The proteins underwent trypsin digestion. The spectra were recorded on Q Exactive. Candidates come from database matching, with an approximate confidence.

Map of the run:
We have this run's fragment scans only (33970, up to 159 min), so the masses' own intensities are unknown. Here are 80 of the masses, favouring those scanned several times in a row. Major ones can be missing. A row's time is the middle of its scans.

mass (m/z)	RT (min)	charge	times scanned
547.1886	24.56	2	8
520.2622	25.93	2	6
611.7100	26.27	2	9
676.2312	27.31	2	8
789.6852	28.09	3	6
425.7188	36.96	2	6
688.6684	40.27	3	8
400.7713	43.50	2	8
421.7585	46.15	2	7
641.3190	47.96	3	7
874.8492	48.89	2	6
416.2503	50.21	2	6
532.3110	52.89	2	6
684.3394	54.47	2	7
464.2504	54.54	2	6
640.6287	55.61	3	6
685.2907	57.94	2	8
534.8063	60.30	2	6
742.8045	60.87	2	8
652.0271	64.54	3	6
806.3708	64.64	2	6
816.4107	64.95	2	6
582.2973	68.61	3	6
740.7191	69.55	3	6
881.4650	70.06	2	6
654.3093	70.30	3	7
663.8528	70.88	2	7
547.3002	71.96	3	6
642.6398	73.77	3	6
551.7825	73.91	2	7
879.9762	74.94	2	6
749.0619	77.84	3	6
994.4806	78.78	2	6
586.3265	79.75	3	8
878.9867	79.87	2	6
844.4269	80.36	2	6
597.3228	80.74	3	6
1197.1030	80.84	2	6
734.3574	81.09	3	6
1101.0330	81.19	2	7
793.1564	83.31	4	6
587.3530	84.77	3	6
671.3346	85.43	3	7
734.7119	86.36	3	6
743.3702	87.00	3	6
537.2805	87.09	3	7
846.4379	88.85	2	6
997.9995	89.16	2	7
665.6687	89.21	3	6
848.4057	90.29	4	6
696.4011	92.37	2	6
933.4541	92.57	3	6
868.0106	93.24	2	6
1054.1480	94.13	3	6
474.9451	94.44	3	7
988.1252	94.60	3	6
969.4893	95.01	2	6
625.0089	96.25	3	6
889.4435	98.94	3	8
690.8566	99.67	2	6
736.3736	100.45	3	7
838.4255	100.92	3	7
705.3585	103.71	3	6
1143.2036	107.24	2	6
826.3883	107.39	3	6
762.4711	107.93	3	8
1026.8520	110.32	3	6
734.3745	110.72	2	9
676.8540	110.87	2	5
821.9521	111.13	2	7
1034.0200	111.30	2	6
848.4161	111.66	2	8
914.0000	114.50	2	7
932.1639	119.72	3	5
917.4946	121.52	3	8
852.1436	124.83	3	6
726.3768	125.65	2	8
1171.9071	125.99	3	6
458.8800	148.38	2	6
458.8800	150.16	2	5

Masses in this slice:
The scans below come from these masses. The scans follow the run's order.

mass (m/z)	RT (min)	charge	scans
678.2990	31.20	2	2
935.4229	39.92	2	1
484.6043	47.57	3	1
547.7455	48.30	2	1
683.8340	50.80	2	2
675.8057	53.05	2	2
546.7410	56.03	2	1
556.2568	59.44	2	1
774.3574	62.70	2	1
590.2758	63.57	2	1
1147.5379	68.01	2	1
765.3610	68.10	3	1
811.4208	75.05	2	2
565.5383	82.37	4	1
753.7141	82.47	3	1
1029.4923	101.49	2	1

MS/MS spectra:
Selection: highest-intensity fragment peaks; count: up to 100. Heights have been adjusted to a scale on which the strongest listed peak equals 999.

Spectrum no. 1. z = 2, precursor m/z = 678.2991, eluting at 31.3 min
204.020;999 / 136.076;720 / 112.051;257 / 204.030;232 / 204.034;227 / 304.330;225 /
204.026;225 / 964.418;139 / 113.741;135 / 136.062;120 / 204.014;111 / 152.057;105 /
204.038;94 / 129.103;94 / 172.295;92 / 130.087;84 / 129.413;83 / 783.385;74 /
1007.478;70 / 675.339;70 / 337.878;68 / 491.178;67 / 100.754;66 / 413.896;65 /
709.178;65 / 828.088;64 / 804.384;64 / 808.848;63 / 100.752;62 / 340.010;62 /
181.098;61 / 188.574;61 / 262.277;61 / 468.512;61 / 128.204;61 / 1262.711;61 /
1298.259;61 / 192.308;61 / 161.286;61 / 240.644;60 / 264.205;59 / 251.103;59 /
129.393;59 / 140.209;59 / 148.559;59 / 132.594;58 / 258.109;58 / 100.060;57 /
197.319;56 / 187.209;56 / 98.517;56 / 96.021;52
Matches:
  LDYC[+57.0215]ETQNANK - 0.90
Peak annotations: y(1)-H2O 129.103 | y(1)-NH3 130.087 | Y immonium 136.076 | y(6) 675.339 | y(7) 804.384 | y(8) 964.418

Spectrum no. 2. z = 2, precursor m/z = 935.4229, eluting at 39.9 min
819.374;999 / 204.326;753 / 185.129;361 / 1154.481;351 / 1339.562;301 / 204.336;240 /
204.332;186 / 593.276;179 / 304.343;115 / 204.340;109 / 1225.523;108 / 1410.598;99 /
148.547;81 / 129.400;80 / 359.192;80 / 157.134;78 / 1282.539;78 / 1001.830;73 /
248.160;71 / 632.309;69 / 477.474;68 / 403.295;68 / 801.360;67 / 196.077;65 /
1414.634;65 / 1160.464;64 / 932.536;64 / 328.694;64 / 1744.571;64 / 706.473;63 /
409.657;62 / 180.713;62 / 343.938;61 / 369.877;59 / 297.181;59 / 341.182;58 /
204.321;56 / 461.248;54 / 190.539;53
Matches:
  LATSSAGGAGYDPESEETK - 0.99
Peak annotations: a(2) 157.134 | b(2) 185.129 | y(2) 248.160 | y(3)-H2O 359.192 | y(5) 593.276 | y(7)-H2O 801.360 | y(7) 819.374 | y(10) 1154.481 | y(11) 1225.523 | y(12) 1282.539 | y(13) 1339.562 | y(14) 1410.598

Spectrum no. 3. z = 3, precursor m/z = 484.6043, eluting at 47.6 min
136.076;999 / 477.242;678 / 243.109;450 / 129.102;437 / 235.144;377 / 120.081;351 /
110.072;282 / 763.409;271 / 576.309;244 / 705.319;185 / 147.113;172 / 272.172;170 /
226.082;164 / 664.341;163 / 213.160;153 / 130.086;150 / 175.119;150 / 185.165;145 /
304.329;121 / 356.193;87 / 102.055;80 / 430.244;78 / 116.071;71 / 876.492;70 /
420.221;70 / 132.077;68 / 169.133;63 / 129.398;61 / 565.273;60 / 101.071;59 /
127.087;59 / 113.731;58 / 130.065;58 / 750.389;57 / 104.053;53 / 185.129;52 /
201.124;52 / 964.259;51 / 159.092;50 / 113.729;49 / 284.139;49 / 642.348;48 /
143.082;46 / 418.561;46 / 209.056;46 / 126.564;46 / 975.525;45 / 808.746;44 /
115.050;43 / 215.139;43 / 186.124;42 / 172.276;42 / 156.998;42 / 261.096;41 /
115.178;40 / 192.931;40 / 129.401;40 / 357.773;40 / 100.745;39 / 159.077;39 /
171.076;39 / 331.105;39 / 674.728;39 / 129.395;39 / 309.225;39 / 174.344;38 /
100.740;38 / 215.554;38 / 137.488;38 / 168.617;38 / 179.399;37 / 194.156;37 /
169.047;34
Matches:
  GQIHEVVLVGGSTR - 0.99
Peak annotations: Q immonium 101.071 | E immonium 102.055 | H immonium 110.072 | y(1) 175.119 | y(4) 420.221 | y(5) 477.242 | b(5) 565.273 | y(6) 576.309 | b(6) 664.341 | b(7) 763.409 | b(8) 876.492

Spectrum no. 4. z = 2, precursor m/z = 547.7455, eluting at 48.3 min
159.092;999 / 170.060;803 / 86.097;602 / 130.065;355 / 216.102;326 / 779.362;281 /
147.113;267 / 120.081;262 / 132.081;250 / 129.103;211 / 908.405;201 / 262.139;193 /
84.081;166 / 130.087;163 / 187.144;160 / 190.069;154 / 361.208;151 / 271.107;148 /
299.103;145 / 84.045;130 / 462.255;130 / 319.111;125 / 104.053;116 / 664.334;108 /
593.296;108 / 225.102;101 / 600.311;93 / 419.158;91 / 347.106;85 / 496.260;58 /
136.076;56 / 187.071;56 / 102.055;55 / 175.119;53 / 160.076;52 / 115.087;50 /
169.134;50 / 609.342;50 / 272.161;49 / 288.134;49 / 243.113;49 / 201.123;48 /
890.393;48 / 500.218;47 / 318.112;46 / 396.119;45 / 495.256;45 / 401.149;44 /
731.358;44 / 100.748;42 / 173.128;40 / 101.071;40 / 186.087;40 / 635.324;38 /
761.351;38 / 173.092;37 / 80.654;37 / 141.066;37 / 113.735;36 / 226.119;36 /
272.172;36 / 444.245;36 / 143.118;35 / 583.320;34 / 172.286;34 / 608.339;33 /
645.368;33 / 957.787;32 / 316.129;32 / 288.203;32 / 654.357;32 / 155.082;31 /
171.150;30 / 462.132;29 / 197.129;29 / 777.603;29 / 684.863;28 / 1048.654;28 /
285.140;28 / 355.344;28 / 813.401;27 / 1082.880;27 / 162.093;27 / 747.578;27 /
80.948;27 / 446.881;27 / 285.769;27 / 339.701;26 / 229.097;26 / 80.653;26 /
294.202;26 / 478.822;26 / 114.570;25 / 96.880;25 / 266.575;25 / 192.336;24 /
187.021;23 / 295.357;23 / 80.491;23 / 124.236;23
Matches:
  WEDAMTVDK - 0.99
Peak annotations: E-H2O immonium 84.045 | K-NH3 immonium 84.081 | E immonium 102.055 | M immonium 104.053 | y(1)-H2O 129.103 | y(1)-NH3 130.087 | y(1) 147.113 | W immonium 159.092 | y(2) 262.139 | a(2) 288.134 | b(2) 316.129 | internal DAM 318.112 | y(3) 361.208 | internal DAMT 419.158 | y(4)-H2O 444.245 | y(4) 462.255 | y(5) 593.296 | y(6) 664.334 | y(7)-H2O 761.351 | y(7) 779.362 | y(8)-H2O 890.393 | y(8) 908.405

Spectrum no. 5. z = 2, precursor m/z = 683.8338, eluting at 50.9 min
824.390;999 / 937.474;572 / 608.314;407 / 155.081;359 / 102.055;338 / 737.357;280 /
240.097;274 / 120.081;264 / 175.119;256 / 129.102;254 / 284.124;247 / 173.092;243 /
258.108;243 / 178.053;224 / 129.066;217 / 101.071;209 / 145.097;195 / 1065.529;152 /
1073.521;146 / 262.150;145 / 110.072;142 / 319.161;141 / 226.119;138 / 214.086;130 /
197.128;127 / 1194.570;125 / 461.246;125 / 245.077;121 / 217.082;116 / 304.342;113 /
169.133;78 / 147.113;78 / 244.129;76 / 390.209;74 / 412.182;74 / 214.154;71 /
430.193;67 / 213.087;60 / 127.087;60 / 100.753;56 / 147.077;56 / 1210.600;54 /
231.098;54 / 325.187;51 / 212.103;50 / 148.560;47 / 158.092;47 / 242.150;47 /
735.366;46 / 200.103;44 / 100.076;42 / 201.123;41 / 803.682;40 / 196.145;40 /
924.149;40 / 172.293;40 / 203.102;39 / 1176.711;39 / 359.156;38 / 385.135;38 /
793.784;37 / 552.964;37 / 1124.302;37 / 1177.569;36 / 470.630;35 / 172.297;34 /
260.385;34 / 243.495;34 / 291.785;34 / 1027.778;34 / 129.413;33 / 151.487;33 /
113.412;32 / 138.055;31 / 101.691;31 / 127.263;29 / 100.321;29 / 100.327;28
Matches:
  ATEQLSEFAQSR - 0.99
Peak annotations: Q immonium 101.071 | E immonium 102.055 | F immonium 120.081 | a(2) 145.097 | b(2)-H2O 155.081 | y(1)-NH3 158.092 | b(2) 173.092 | y(1) 175.119 | internal AQ 200.103 | internal LS 201.123 | internal TE-CO 203.102 | internal TE-H2O 213.087 | internal QL-CO 214.154 | internal SE 217.082 | internal TE 231.098 | internal EQ-H2O 240.097 | internal QL 242.150 | internal EQ 258.108 | y(2) 262.150 | b(3)-H2O 284.124 | internal TEQ 359.156 | y(3) 390.209 | b(4)-H2O 412.182 | b(4) 430.193 | y(4) 461.246 | y(5) 608.314 | y(6) 737.357 | y(7) 824.390 | y(8) 937.474 | y(9) 1065.529 | y(10) 1194.570

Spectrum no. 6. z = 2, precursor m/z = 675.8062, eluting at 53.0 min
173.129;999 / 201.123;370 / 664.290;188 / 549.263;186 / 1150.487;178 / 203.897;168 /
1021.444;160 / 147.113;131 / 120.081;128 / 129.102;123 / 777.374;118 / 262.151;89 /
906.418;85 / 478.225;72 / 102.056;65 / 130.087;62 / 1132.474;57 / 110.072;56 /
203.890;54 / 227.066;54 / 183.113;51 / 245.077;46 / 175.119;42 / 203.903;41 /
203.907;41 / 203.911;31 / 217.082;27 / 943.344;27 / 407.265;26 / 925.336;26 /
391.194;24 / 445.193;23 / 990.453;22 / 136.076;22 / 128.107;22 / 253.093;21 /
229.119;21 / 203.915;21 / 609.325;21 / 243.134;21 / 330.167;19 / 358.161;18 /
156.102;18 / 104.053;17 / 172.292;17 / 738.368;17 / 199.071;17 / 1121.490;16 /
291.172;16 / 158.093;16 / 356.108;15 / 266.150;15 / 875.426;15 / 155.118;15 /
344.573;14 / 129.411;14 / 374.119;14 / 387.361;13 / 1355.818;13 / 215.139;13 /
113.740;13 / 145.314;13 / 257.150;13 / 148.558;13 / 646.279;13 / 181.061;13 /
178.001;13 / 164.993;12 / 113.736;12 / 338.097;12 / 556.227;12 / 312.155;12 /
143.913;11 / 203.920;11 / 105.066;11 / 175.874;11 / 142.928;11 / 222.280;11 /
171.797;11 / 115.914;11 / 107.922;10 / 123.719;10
Matches:
  SIEDELDASESR - 0.99
Peak annotations: E immonium 102.056 | y(1)-NH3 158.093 | a(2) 173.129 | y(1) 175.119 | b(2)-H2O 183.113 | internal SE-H2O 199.071 | b(2) 201.123 | internal IE-CO 215.139 | internal SE 217.082 | internal ED-H2O 227.066 | internal LD 229.119 | internal IE 243.134 | internal ED 245.077 | y(2) 262.151 | b(3)-H2O 312.155 | b(3) 330.167 | internal EDE-H2O 356.108 | internal IED 358.161 | internal EDE 374.119 | y(3) 391.194 | b(4) 445.193 | y(4) 478.225 | y(5) 549.263 | b(5)-H2O 556.227 | y(6)-H2O 646.279 | y(6) 664.290 | y(7) 777.374 | y(8) 906.418 | y(9) 1021.444 | y(10)-H2O 1132.474 | y(10) 1150.487

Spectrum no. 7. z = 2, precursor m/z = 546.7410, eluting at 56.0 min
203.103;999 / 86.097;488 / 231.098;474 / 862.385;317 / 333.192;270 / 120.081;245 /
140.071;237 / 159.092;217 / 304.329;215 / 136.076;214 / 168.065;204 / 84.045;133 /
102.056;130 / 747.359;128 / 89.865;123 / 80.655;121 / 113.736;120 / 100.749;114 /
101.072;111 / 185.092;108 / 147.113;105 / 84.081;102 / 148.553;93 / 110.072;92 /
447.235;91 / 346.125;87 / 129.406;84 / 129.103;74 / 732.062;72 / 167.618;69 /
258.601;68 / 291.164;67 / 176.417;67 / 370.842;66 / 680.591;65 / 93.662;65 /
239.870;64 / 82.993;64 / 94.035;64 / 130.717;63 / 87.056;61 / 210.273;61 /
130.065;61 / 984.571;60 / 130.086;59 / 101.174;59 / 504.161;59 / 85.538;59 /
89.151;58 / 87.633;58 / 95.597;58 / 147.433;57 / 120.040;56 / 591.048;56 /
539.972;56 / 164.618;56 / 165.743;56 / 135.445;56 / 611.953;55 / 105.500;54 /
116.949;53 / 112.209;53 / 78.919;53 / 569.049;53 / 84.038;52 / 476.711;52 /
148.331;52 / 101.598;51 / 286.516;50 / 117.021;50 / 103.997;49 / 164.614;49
Matches:
  TEDGGWNWK - 0.98
Peak annotations: E-H2O immonium 84.045 | K-NH3 immonium 84.081 | N immonium 87.056 | E immonium 102.056 | y(1)-H2O 129.103 | y(1)-NH3 130.086 | y(1) 147.113 | W immonium 159.092 | a(2) 203.103 | b(2) 231.098 | y(2) 333.192 | b(3) 346.125 | y(3) 447.235 | y(6) 747.359 | y(7) 862.385

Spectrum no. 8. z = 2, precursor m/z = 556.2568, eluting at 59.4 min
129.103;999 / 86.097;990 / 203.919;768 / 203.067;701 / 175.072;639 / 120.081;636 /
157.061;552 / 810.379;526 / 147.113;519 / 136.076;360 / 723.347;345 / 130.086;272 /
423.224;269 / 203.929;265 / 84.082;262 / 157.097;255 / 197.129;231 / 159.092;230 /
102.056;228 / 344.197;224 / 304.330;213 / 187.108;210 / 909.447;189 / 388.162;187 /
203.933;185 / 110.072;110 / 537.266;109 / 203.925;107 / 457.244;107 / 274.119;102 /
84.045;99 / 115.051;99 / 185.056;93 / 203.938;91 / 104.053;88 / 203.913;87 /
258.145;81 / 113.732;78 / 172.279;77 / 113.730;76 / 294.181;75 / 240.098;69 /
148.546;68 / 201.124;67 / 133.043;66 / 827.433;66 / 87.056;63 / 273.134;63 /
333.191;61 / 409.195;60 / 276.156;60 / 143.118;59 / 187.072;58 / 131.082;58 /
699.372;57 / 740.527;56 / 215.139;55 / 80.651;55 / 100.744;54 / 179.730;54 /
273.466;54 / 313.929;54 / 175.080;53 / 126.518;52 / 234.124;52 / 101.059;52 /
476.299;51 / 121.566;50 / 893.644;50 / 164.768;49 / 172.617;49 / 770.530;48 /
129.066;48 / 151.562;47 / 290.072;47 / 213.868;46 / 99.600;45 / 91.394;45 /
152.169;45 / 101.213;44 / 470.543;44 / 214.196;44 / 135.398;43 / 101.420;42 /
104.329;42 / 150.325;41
Matches:
  SDVSWNFEK - 0.99
Peak annotations: E-H2O immonium 84.045 | K-NH3 immonium 84.082 | N immonium 87.056 | E immonium 102.056 | F immonium 120.081 | y(1)-H2O 129.103 | y(1)-NH3 130.086 | y(1) 147.113 | W immonium 159.092 | a(2) 175.072 | b(2)-H2O 185.056 | b(2) 203.067 | y(2)-H2O 258.145 | y(2) 276.156 | internal SWN 388.162 | y(3) 423.224 | y(4) 537.266 | y(5) 723.347 | y(6) 810.379 | y(7) 909.447

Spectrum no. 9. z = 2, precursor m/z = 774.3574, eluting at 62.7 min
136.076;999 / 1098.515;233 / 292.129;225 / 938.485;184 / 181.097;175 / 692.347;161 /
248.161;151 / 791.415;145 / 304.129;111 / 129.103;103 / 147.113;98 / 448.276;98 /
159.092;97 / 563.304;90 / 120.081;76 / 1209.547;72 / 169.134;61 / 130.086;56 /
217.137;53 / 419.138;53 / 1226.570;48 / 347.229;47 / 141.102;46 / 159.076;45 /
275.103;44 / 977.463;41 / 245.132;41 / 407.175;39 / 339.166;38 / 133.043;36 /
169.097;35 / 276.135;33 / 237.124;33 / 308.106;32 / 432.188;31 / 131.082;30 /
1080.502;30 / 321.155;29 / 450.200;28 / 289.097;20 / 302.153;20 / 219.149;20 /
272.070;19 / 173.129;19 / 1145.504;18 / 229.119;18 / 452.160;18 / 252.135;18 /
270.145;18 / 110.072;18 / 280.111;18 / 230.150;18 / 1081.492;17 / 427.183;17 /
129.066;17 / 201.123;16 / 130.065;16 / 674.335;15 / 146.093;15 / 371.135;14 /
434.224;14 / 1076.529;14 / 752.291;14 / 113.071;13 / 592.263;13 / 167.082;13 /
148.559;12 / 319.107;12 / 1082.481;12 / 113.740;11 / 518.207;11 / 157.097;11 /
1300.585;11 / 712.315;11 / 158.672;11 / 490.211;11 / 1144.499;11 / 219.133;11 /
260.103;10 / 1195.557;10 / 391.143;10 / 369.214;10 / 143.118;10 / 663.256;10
Matches:
  GTYQC[+57.0215]FVEDTVTK - 0.99
Peak annotations: F immonium 120.081 | y(1)-H2O 129.103 | y(1)-NH3 130.086 | a(2) 131.082 | C(cam) immonium 133.043 | Y immonium 136.076 | y(1) 147.113 | b(2) 159.076 | internal TV-CO 173.129 | internal TV 201.123 | internal VE 229.119 | y(2)-H2O 230.150 | y(2) 248.161 | internal C[+57.0215]F-CO 280.111 | internal QC[+57.0215] 289.097 | internal YQ 292.129 | b(3)-H2O 304.129 | internal C[+57.0215]F 308.106 | y(3) 347.229 | internal C[+57.0215]FV 407.175 | b(4)-H2O 432.188 | y(4) 448.276 | b(4) 450.200 | internal YQC[+57.0215] 452.160 | y(5) 563.304 | y(6)-H2O 674.335 | y(6) 692.347 | y(7) 791.415 | y(8) 938.485 | y(9)-H2O 1080.502 | y(9)-NH3 1081.492 | y(9) 1098.515 | y(10)-NH3 1209.547 | y(10) 1226.570

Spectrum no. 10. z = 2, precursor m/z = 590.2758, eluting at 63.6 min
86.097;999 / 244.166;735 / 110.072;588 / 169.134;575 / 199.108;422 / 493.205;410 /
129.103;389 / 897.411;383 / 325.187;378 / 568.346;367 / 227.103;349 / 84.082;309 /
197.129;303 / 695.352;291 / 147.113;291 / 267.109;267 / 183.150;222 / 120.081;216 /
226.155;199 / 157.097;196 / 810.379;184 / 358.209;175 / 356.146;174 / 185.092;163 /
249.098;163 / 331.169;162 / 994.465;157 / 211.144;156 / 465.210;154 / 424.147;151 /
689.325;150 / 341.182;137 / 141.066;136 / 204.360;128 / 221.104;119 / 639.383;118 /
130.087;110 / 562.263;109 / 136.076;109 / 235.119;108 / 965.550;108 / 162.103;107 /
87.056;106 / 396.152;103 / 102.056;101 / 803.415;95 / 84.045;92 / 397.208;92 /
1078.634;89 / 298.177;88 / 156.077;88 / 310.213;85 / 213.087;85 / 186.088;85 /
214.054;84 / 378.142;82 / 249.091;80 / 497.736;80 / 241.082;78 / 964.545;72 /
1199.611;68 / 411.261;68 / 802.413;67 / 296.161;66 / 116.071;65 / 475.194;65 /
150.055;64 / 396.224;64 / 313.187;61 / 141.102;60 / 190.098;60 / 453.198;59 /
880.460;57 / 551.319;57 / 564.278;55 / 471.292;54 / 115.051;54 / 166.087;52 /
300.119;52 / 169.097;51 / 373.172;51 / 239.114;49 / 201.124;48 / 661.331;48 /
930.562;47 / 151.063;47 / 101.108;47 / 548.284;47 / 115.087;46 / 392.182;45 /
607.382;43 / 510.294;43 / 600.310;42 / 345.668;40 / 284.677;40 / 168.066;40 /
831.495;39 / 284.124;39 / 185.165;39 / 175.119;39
Matches:
  GGAPSDFRPEF - 0.90
Peak annotations: E-H2O immonium 84.045 | a(2) 87.056 | E immonium 102.056 | b(2) 115.051 | F immonium 120.081 | y(1) 166.087 | b(3) 186.088 | y(3) 392.182 | y(8)^2+ 497.736 | y(4) 548.284 | y(5) 695.352 | y(6) 810.379 | y(7) 897.411 | y(8) 994.465

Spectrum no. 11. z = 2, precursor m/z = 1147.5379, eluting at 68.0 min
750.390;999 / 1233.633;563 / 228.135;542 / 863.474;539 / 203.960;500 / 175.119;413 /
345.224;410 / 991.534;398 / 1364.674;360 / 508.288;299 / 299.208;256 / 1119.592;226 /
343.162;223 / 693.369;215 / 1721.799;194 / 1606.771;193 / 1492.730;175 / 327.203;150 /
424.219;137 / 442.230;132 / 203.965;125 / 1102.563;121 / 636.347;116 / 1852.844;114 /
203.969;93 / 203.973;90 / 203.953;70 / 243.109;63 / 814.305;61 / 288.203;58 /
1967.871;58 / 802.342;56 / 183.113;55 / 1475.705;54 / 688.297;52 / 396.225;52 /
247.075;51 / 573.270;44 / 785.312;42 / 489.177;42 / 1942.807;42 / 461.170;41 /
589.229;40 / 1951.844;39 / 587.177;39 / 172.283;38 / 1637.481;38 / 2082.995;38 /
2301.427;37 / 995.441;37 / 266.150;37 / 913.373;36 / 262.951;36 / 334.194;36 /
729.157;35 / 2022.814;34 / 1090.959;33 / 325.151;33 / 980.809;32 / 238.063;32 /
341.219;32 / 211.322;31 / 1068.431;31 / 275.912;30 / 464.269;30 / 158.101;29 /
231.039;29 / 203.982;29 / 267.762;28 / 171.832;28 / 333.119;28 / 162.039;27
Matches:
  VGAVDMDNQMNQQLGGQYGIR - 0.99
Peak annotations: y(1) 175.119 | b(3) 228.135 | internal NQ 243.109 | internal DM 247.075 | y(2) 288.203 | a(4) 299.208 | b(4) 327.203 | internal GAVD 343.162 | y(3) 345.224 | b(5)-H2O 424.219 | b(5) 442.230 | internal VDMD 461.170 | internal MDNQ 489.177 | y(4) 508.288 | b(6) 573.270 | y(5) 636.347 | b(7) 688.297 | y(6) 693.369 | y(7) 750.390 | b(8)-NH3 785.312 | b(8) 802.342 | y(8) 863.474 | b(9)-NH3 913.373 | y(9) 991.534 | y(10)-NH3 1102.563 | y(10) 1119.592 | y(11) 1233.633 | y(12) 1364.674 | y(13)-NH3 1475.705 | y(13) 1492.730 | y(14) 1606.771 | y(15) 1721.799 | y(16) 1852.844 | y(17) 1967.871

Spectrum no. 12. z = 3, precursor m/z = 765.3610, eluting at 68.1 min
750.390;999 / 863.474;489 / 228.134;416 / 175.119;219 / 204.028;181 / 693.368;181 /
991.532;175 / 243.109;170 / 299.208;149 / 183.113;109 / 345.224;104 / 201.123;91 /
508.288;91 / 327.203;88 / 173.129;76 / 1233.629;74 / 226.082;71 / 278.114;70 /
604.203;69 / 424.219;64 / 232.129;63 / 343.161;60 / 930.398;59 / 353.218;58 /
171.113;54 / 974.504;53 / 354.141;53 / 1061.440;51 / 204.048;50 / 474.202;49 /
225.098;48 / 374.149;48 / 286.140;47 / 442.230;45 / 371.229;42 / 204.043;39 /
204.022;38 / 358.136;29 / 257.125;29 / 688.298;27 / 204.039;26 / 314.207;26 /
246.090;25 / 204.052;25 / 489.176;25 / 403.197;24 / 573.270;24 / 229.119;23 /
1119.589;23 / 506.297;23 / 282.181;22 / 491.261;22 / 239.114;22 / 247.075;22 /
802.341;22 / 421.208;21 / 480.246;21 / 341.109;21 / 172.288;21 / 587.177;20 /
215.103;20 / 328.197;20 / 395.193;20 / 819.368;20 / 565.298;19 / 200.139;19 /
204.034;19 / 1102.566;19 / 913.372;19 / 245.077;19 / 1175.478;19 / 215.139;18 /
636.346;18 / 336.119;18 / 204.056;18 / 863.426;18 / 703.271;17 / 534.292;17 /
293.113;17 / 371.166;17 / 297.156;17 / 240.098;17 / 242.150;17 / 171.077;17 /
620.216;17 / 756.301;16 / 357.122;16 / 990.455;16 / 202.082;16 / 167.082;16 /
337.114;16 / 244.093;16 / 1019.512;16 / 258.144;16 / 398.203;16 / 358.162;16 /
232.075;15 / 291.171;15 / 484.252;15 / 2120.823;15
Same neutral mass as scan 11, in a different charge state and at about the same time. Shared peaks include that scan's y(4), y(5), y(6), y(7), y(8), y(9), y(10) and y(11).
Matches:
  VGAVDMDNQMNQQLGGQYGIR - 0.99
Peak annotations: internal AV 171.113 | y(1) 175.119 | a(3) 200.139 | internal VD 215.103 | b(3) 228.134 | internal QL 242.150 | internal NQ 243.109 | internal MN 246.090 | internal DM 247.075 | internal QQ 257.125 | internal AVD 286.140 | a(4) 299.208 | b(4) 327.203 | y(3)-NH3 328.197 | internal GAVD 343.161 | y(3) 345.224 | internal DNQ 358.136 | internal NQQ 371.166 | internal NQM 374.149 | b(5)-H2O 424.219 | b(5) 442.230 | internal NQQL 484.252 | internal MDNQ 489.176 | y(4)-NH3 491.261 | y(4) 508.288 | b(6) 573.270 | y(5) 636.346 | b(7) 688.298 | y(6) 693.368 | y(7) 750.390 | b(8) 802.341 | y(8) 863.474 | b(9)-NH3 913.372 | b(9) 930.398 | y(9)-NH3 974.504 | y(9) 991.532 | b(10) 1061.440 | y(10)-NH3 1102.566 | y(10) 1119.589 | b(11) 1175.478 | y(11) 1233.629

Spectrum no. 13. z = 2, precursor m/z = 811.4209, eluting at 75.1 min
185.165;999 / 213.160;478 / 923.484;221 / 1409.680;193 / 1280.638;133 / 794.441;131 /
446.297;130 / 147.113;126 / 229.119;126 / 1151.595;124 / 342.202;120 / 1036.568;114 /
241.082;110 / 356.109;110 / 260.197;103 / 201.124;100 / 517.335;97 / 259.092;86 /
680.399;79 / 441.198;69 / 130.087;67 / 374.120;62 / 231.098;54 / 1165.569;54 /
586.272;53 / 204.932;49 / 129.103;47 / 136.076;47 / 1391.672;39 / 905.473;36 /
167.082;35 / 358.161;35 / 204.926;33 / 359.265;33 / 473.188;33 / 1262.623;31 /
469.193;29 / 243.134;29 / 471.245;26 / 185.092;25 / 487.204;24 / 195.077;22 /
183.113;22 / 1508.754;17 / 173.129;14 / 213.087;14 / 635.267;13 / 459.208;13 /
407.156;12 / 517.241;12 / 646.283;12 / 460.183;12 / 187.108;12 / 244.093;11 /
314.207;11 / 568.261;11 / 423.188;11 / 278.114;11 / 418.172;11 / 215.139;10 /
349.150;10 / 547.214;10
Matches:
  IVEEDIENYASVIK - 0.99
Peak annotations: y(1)-H2O 129.103 | y(1)-NH3 130.087 | Y immonium 136.076 | y(1) 147.113 | a(2) 185.165 | internal SV 187.108 | internal VE-CO 201.124 | b(2) 213.160 | internal IE-CO 215.139 | internal VE 229.119 | internal EE-CO 231.098 | internal EE-H2O 241.082 | internal IE 243.134 | internal EN 244.093 | internal EE 259.092 | y(2) 260.197 | internal NY 278.114 | a(3) 314.207 | b(3) 342.202 | internal NYA 349.150 | internal EED-H2O 356.109 | internal VEE 358.161 | y(3) 359.265 | internal EED 374.120 | internal ENY 407.156 | y(4) 446.297 | b(4) 471.245 | internal VEED 473.188 | internal EEDI 487.204 | y(5) 517.335 | b(5)-H2O 568.261 | b(5) 586.272 | y(6) 680.399 | y(7) 794.441 | y(8)-H2O 905.473 | y(8) 923.484 | y(9) 1036.568 | y(10) 1151.595 | y(11)-H2O 1262.623 | y(11) 1280.638 | y(12)-H2O 1391.672 | y(12) 1409.680 | y(13) 1508.754

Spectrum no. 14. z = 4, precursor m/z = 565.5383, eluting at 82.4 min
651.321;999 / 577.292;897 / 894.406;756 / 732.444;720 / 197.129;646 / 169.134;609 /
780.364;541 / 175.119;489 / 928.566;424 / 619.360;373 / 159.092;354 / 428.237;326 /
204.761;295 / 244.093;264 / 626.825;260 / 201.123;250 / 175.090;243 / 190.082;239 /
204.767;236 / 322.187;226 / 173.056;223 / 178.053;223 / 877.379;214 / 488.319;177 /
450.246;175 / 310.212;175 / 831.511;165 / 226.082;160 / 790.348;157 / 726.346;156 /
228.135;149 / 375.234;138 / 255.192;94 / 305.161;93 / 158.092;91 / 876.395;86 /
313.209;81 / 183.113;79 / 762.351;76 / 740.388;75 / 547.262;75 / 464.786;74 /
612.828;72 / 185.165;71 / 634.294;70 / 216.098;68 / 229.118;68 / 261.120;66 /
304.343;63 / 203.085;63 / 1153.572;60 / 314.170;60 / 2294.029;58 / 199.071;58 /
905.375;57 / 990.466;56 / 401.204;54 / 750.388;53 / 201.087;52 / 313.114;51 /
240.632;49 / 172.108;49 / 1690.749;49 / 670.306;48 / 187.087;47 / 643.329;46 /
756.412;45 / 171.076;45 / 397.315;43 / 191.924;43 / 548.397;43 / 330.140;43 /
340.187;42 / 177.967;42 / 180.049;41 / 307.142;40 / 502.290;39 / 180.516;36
Matches:
  RRDPELWAEVLNESNQFR - 0.99
Peak annotations: y(1)-NH3 158.092 | W immonium 159.092 | y(1) 175.119 | internal AE 201.087 | internal EV-CO 201.123 | internal NE-CO 216.098 | internal NE-H2O 226.082 | internal LN 228.135 | internal EV 229.118 | internal NE 244.093 | y(2)-NH3 305.161 | b(2) 313.209 | y(2) 322.187 | internal SNQ 330.140 | internal PEL 340.187 | b(3) 428.237 | y(3) 450.246 | y(4)-NH3 547.262 | b(9)^2+ 577.292 | b(10)^2+ 626.825 | y(5)-NH3 634.294 | y(5) 651.321 | internal PELWAE 726.346 | b(12)^2+ 740.388 | b(6)-NH3 750.388 | y(6)-H2O 762.351 | y(6) 780.364 | y(7)-H2O 876.395 | y(7)-NH3 877.379 | y(7) 894.406 | y(8)-NH3 990.466 | b(9) 1153.572

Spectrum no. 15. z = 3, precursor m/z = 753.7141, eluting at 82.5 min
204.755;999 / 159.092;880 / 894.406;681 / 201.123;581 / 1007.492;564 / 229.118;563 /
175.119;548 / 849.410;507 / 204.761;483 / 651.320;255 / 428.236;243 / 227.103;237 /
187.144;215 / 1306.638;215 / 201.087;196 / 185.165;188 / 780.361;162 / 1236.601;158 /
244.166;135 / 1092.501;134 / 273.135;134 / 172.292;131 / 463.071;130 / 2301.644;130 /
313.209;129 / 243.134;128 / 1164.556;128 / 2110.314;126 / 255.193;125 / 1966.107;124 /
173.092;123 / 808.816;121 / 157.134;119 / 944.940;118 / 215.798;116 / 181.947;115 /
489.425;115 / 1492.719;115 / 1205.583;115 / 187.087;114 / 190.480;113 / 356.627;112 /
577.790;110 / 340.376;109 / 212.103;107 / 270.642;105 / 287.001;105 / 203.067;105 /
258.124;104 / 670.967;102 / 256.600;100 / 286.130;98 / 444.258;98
The same neutral mass as scan 14, in a different charge state and at about the same time. Shared peaks include that scan's b(2), b(3), y(1), y(5), y(6) and y(7).
Matches:
  RRDPELWAEVLNESNQFR - 0.99
Peak annotations: W immonium 159.092 | y(1) 175.119 | b(2) 313.209 | b(3) 428.236 | y(5) 651.320 | y(6) 780.361 | y(7) 894.406 | y(8) 1007.492 | y(11) 1306.638 | y(12) 1492.719

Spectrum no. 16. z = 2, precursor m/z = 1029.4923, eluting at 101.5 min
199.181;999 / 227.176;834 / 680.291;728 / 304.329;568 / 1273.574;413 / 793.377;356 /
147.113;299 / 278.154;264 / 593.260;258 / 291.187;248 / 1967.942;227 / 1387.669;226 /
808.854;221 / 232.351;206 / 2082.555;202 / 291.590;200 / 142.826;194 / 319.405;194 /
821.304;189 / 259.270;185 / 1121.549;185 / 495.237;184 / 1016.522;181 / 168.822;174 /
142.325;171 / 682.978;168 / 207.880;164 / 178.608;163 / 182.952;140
Matches:
  ILENSDIFDFALSAEDMK - 0.90
Peak annotations: y(1) 147.113 | a(2) 199.181 | b(2) 227.176 | y(2) 278.154 | y(5) 593.260 | y(6) 680.291 | y(7) 793.377 | y(11) 1273.574

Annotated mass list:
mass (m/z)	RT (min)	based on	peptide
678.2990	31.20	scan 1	LDYC[+57.0215]ETQNANK
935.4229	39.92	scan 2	LATSSAGGAGYDPESEETK
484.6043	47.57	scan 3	GQIHEVVLVGGSTR
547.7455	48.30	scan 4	WEDAMTVDK
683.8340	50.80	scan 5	ATEQLSEFAQSR
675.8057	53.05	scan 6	SIEDELDASESR
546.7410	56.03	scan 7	TEDGGWNWK
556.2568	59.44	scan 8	SDVSWNFEK
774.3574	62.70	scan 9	GTYQC[+57.0215]FVEDTVTK
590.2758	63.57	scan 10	GGAPSDFRPEF
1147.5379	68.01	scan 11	VGAVDMDNQMNQQLGGQYGIR
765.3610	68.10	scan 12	VGAVDMDNQMNQQLGGQYGIR
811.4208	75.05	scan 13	IVEEDIENYASVIK
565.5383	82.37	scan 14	RRDPELWAEVLNESNQFR
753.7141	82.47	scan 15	RRDPELWAEVLNESNQFR
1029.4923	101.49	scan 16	ILENSDIFDFALSAEDMK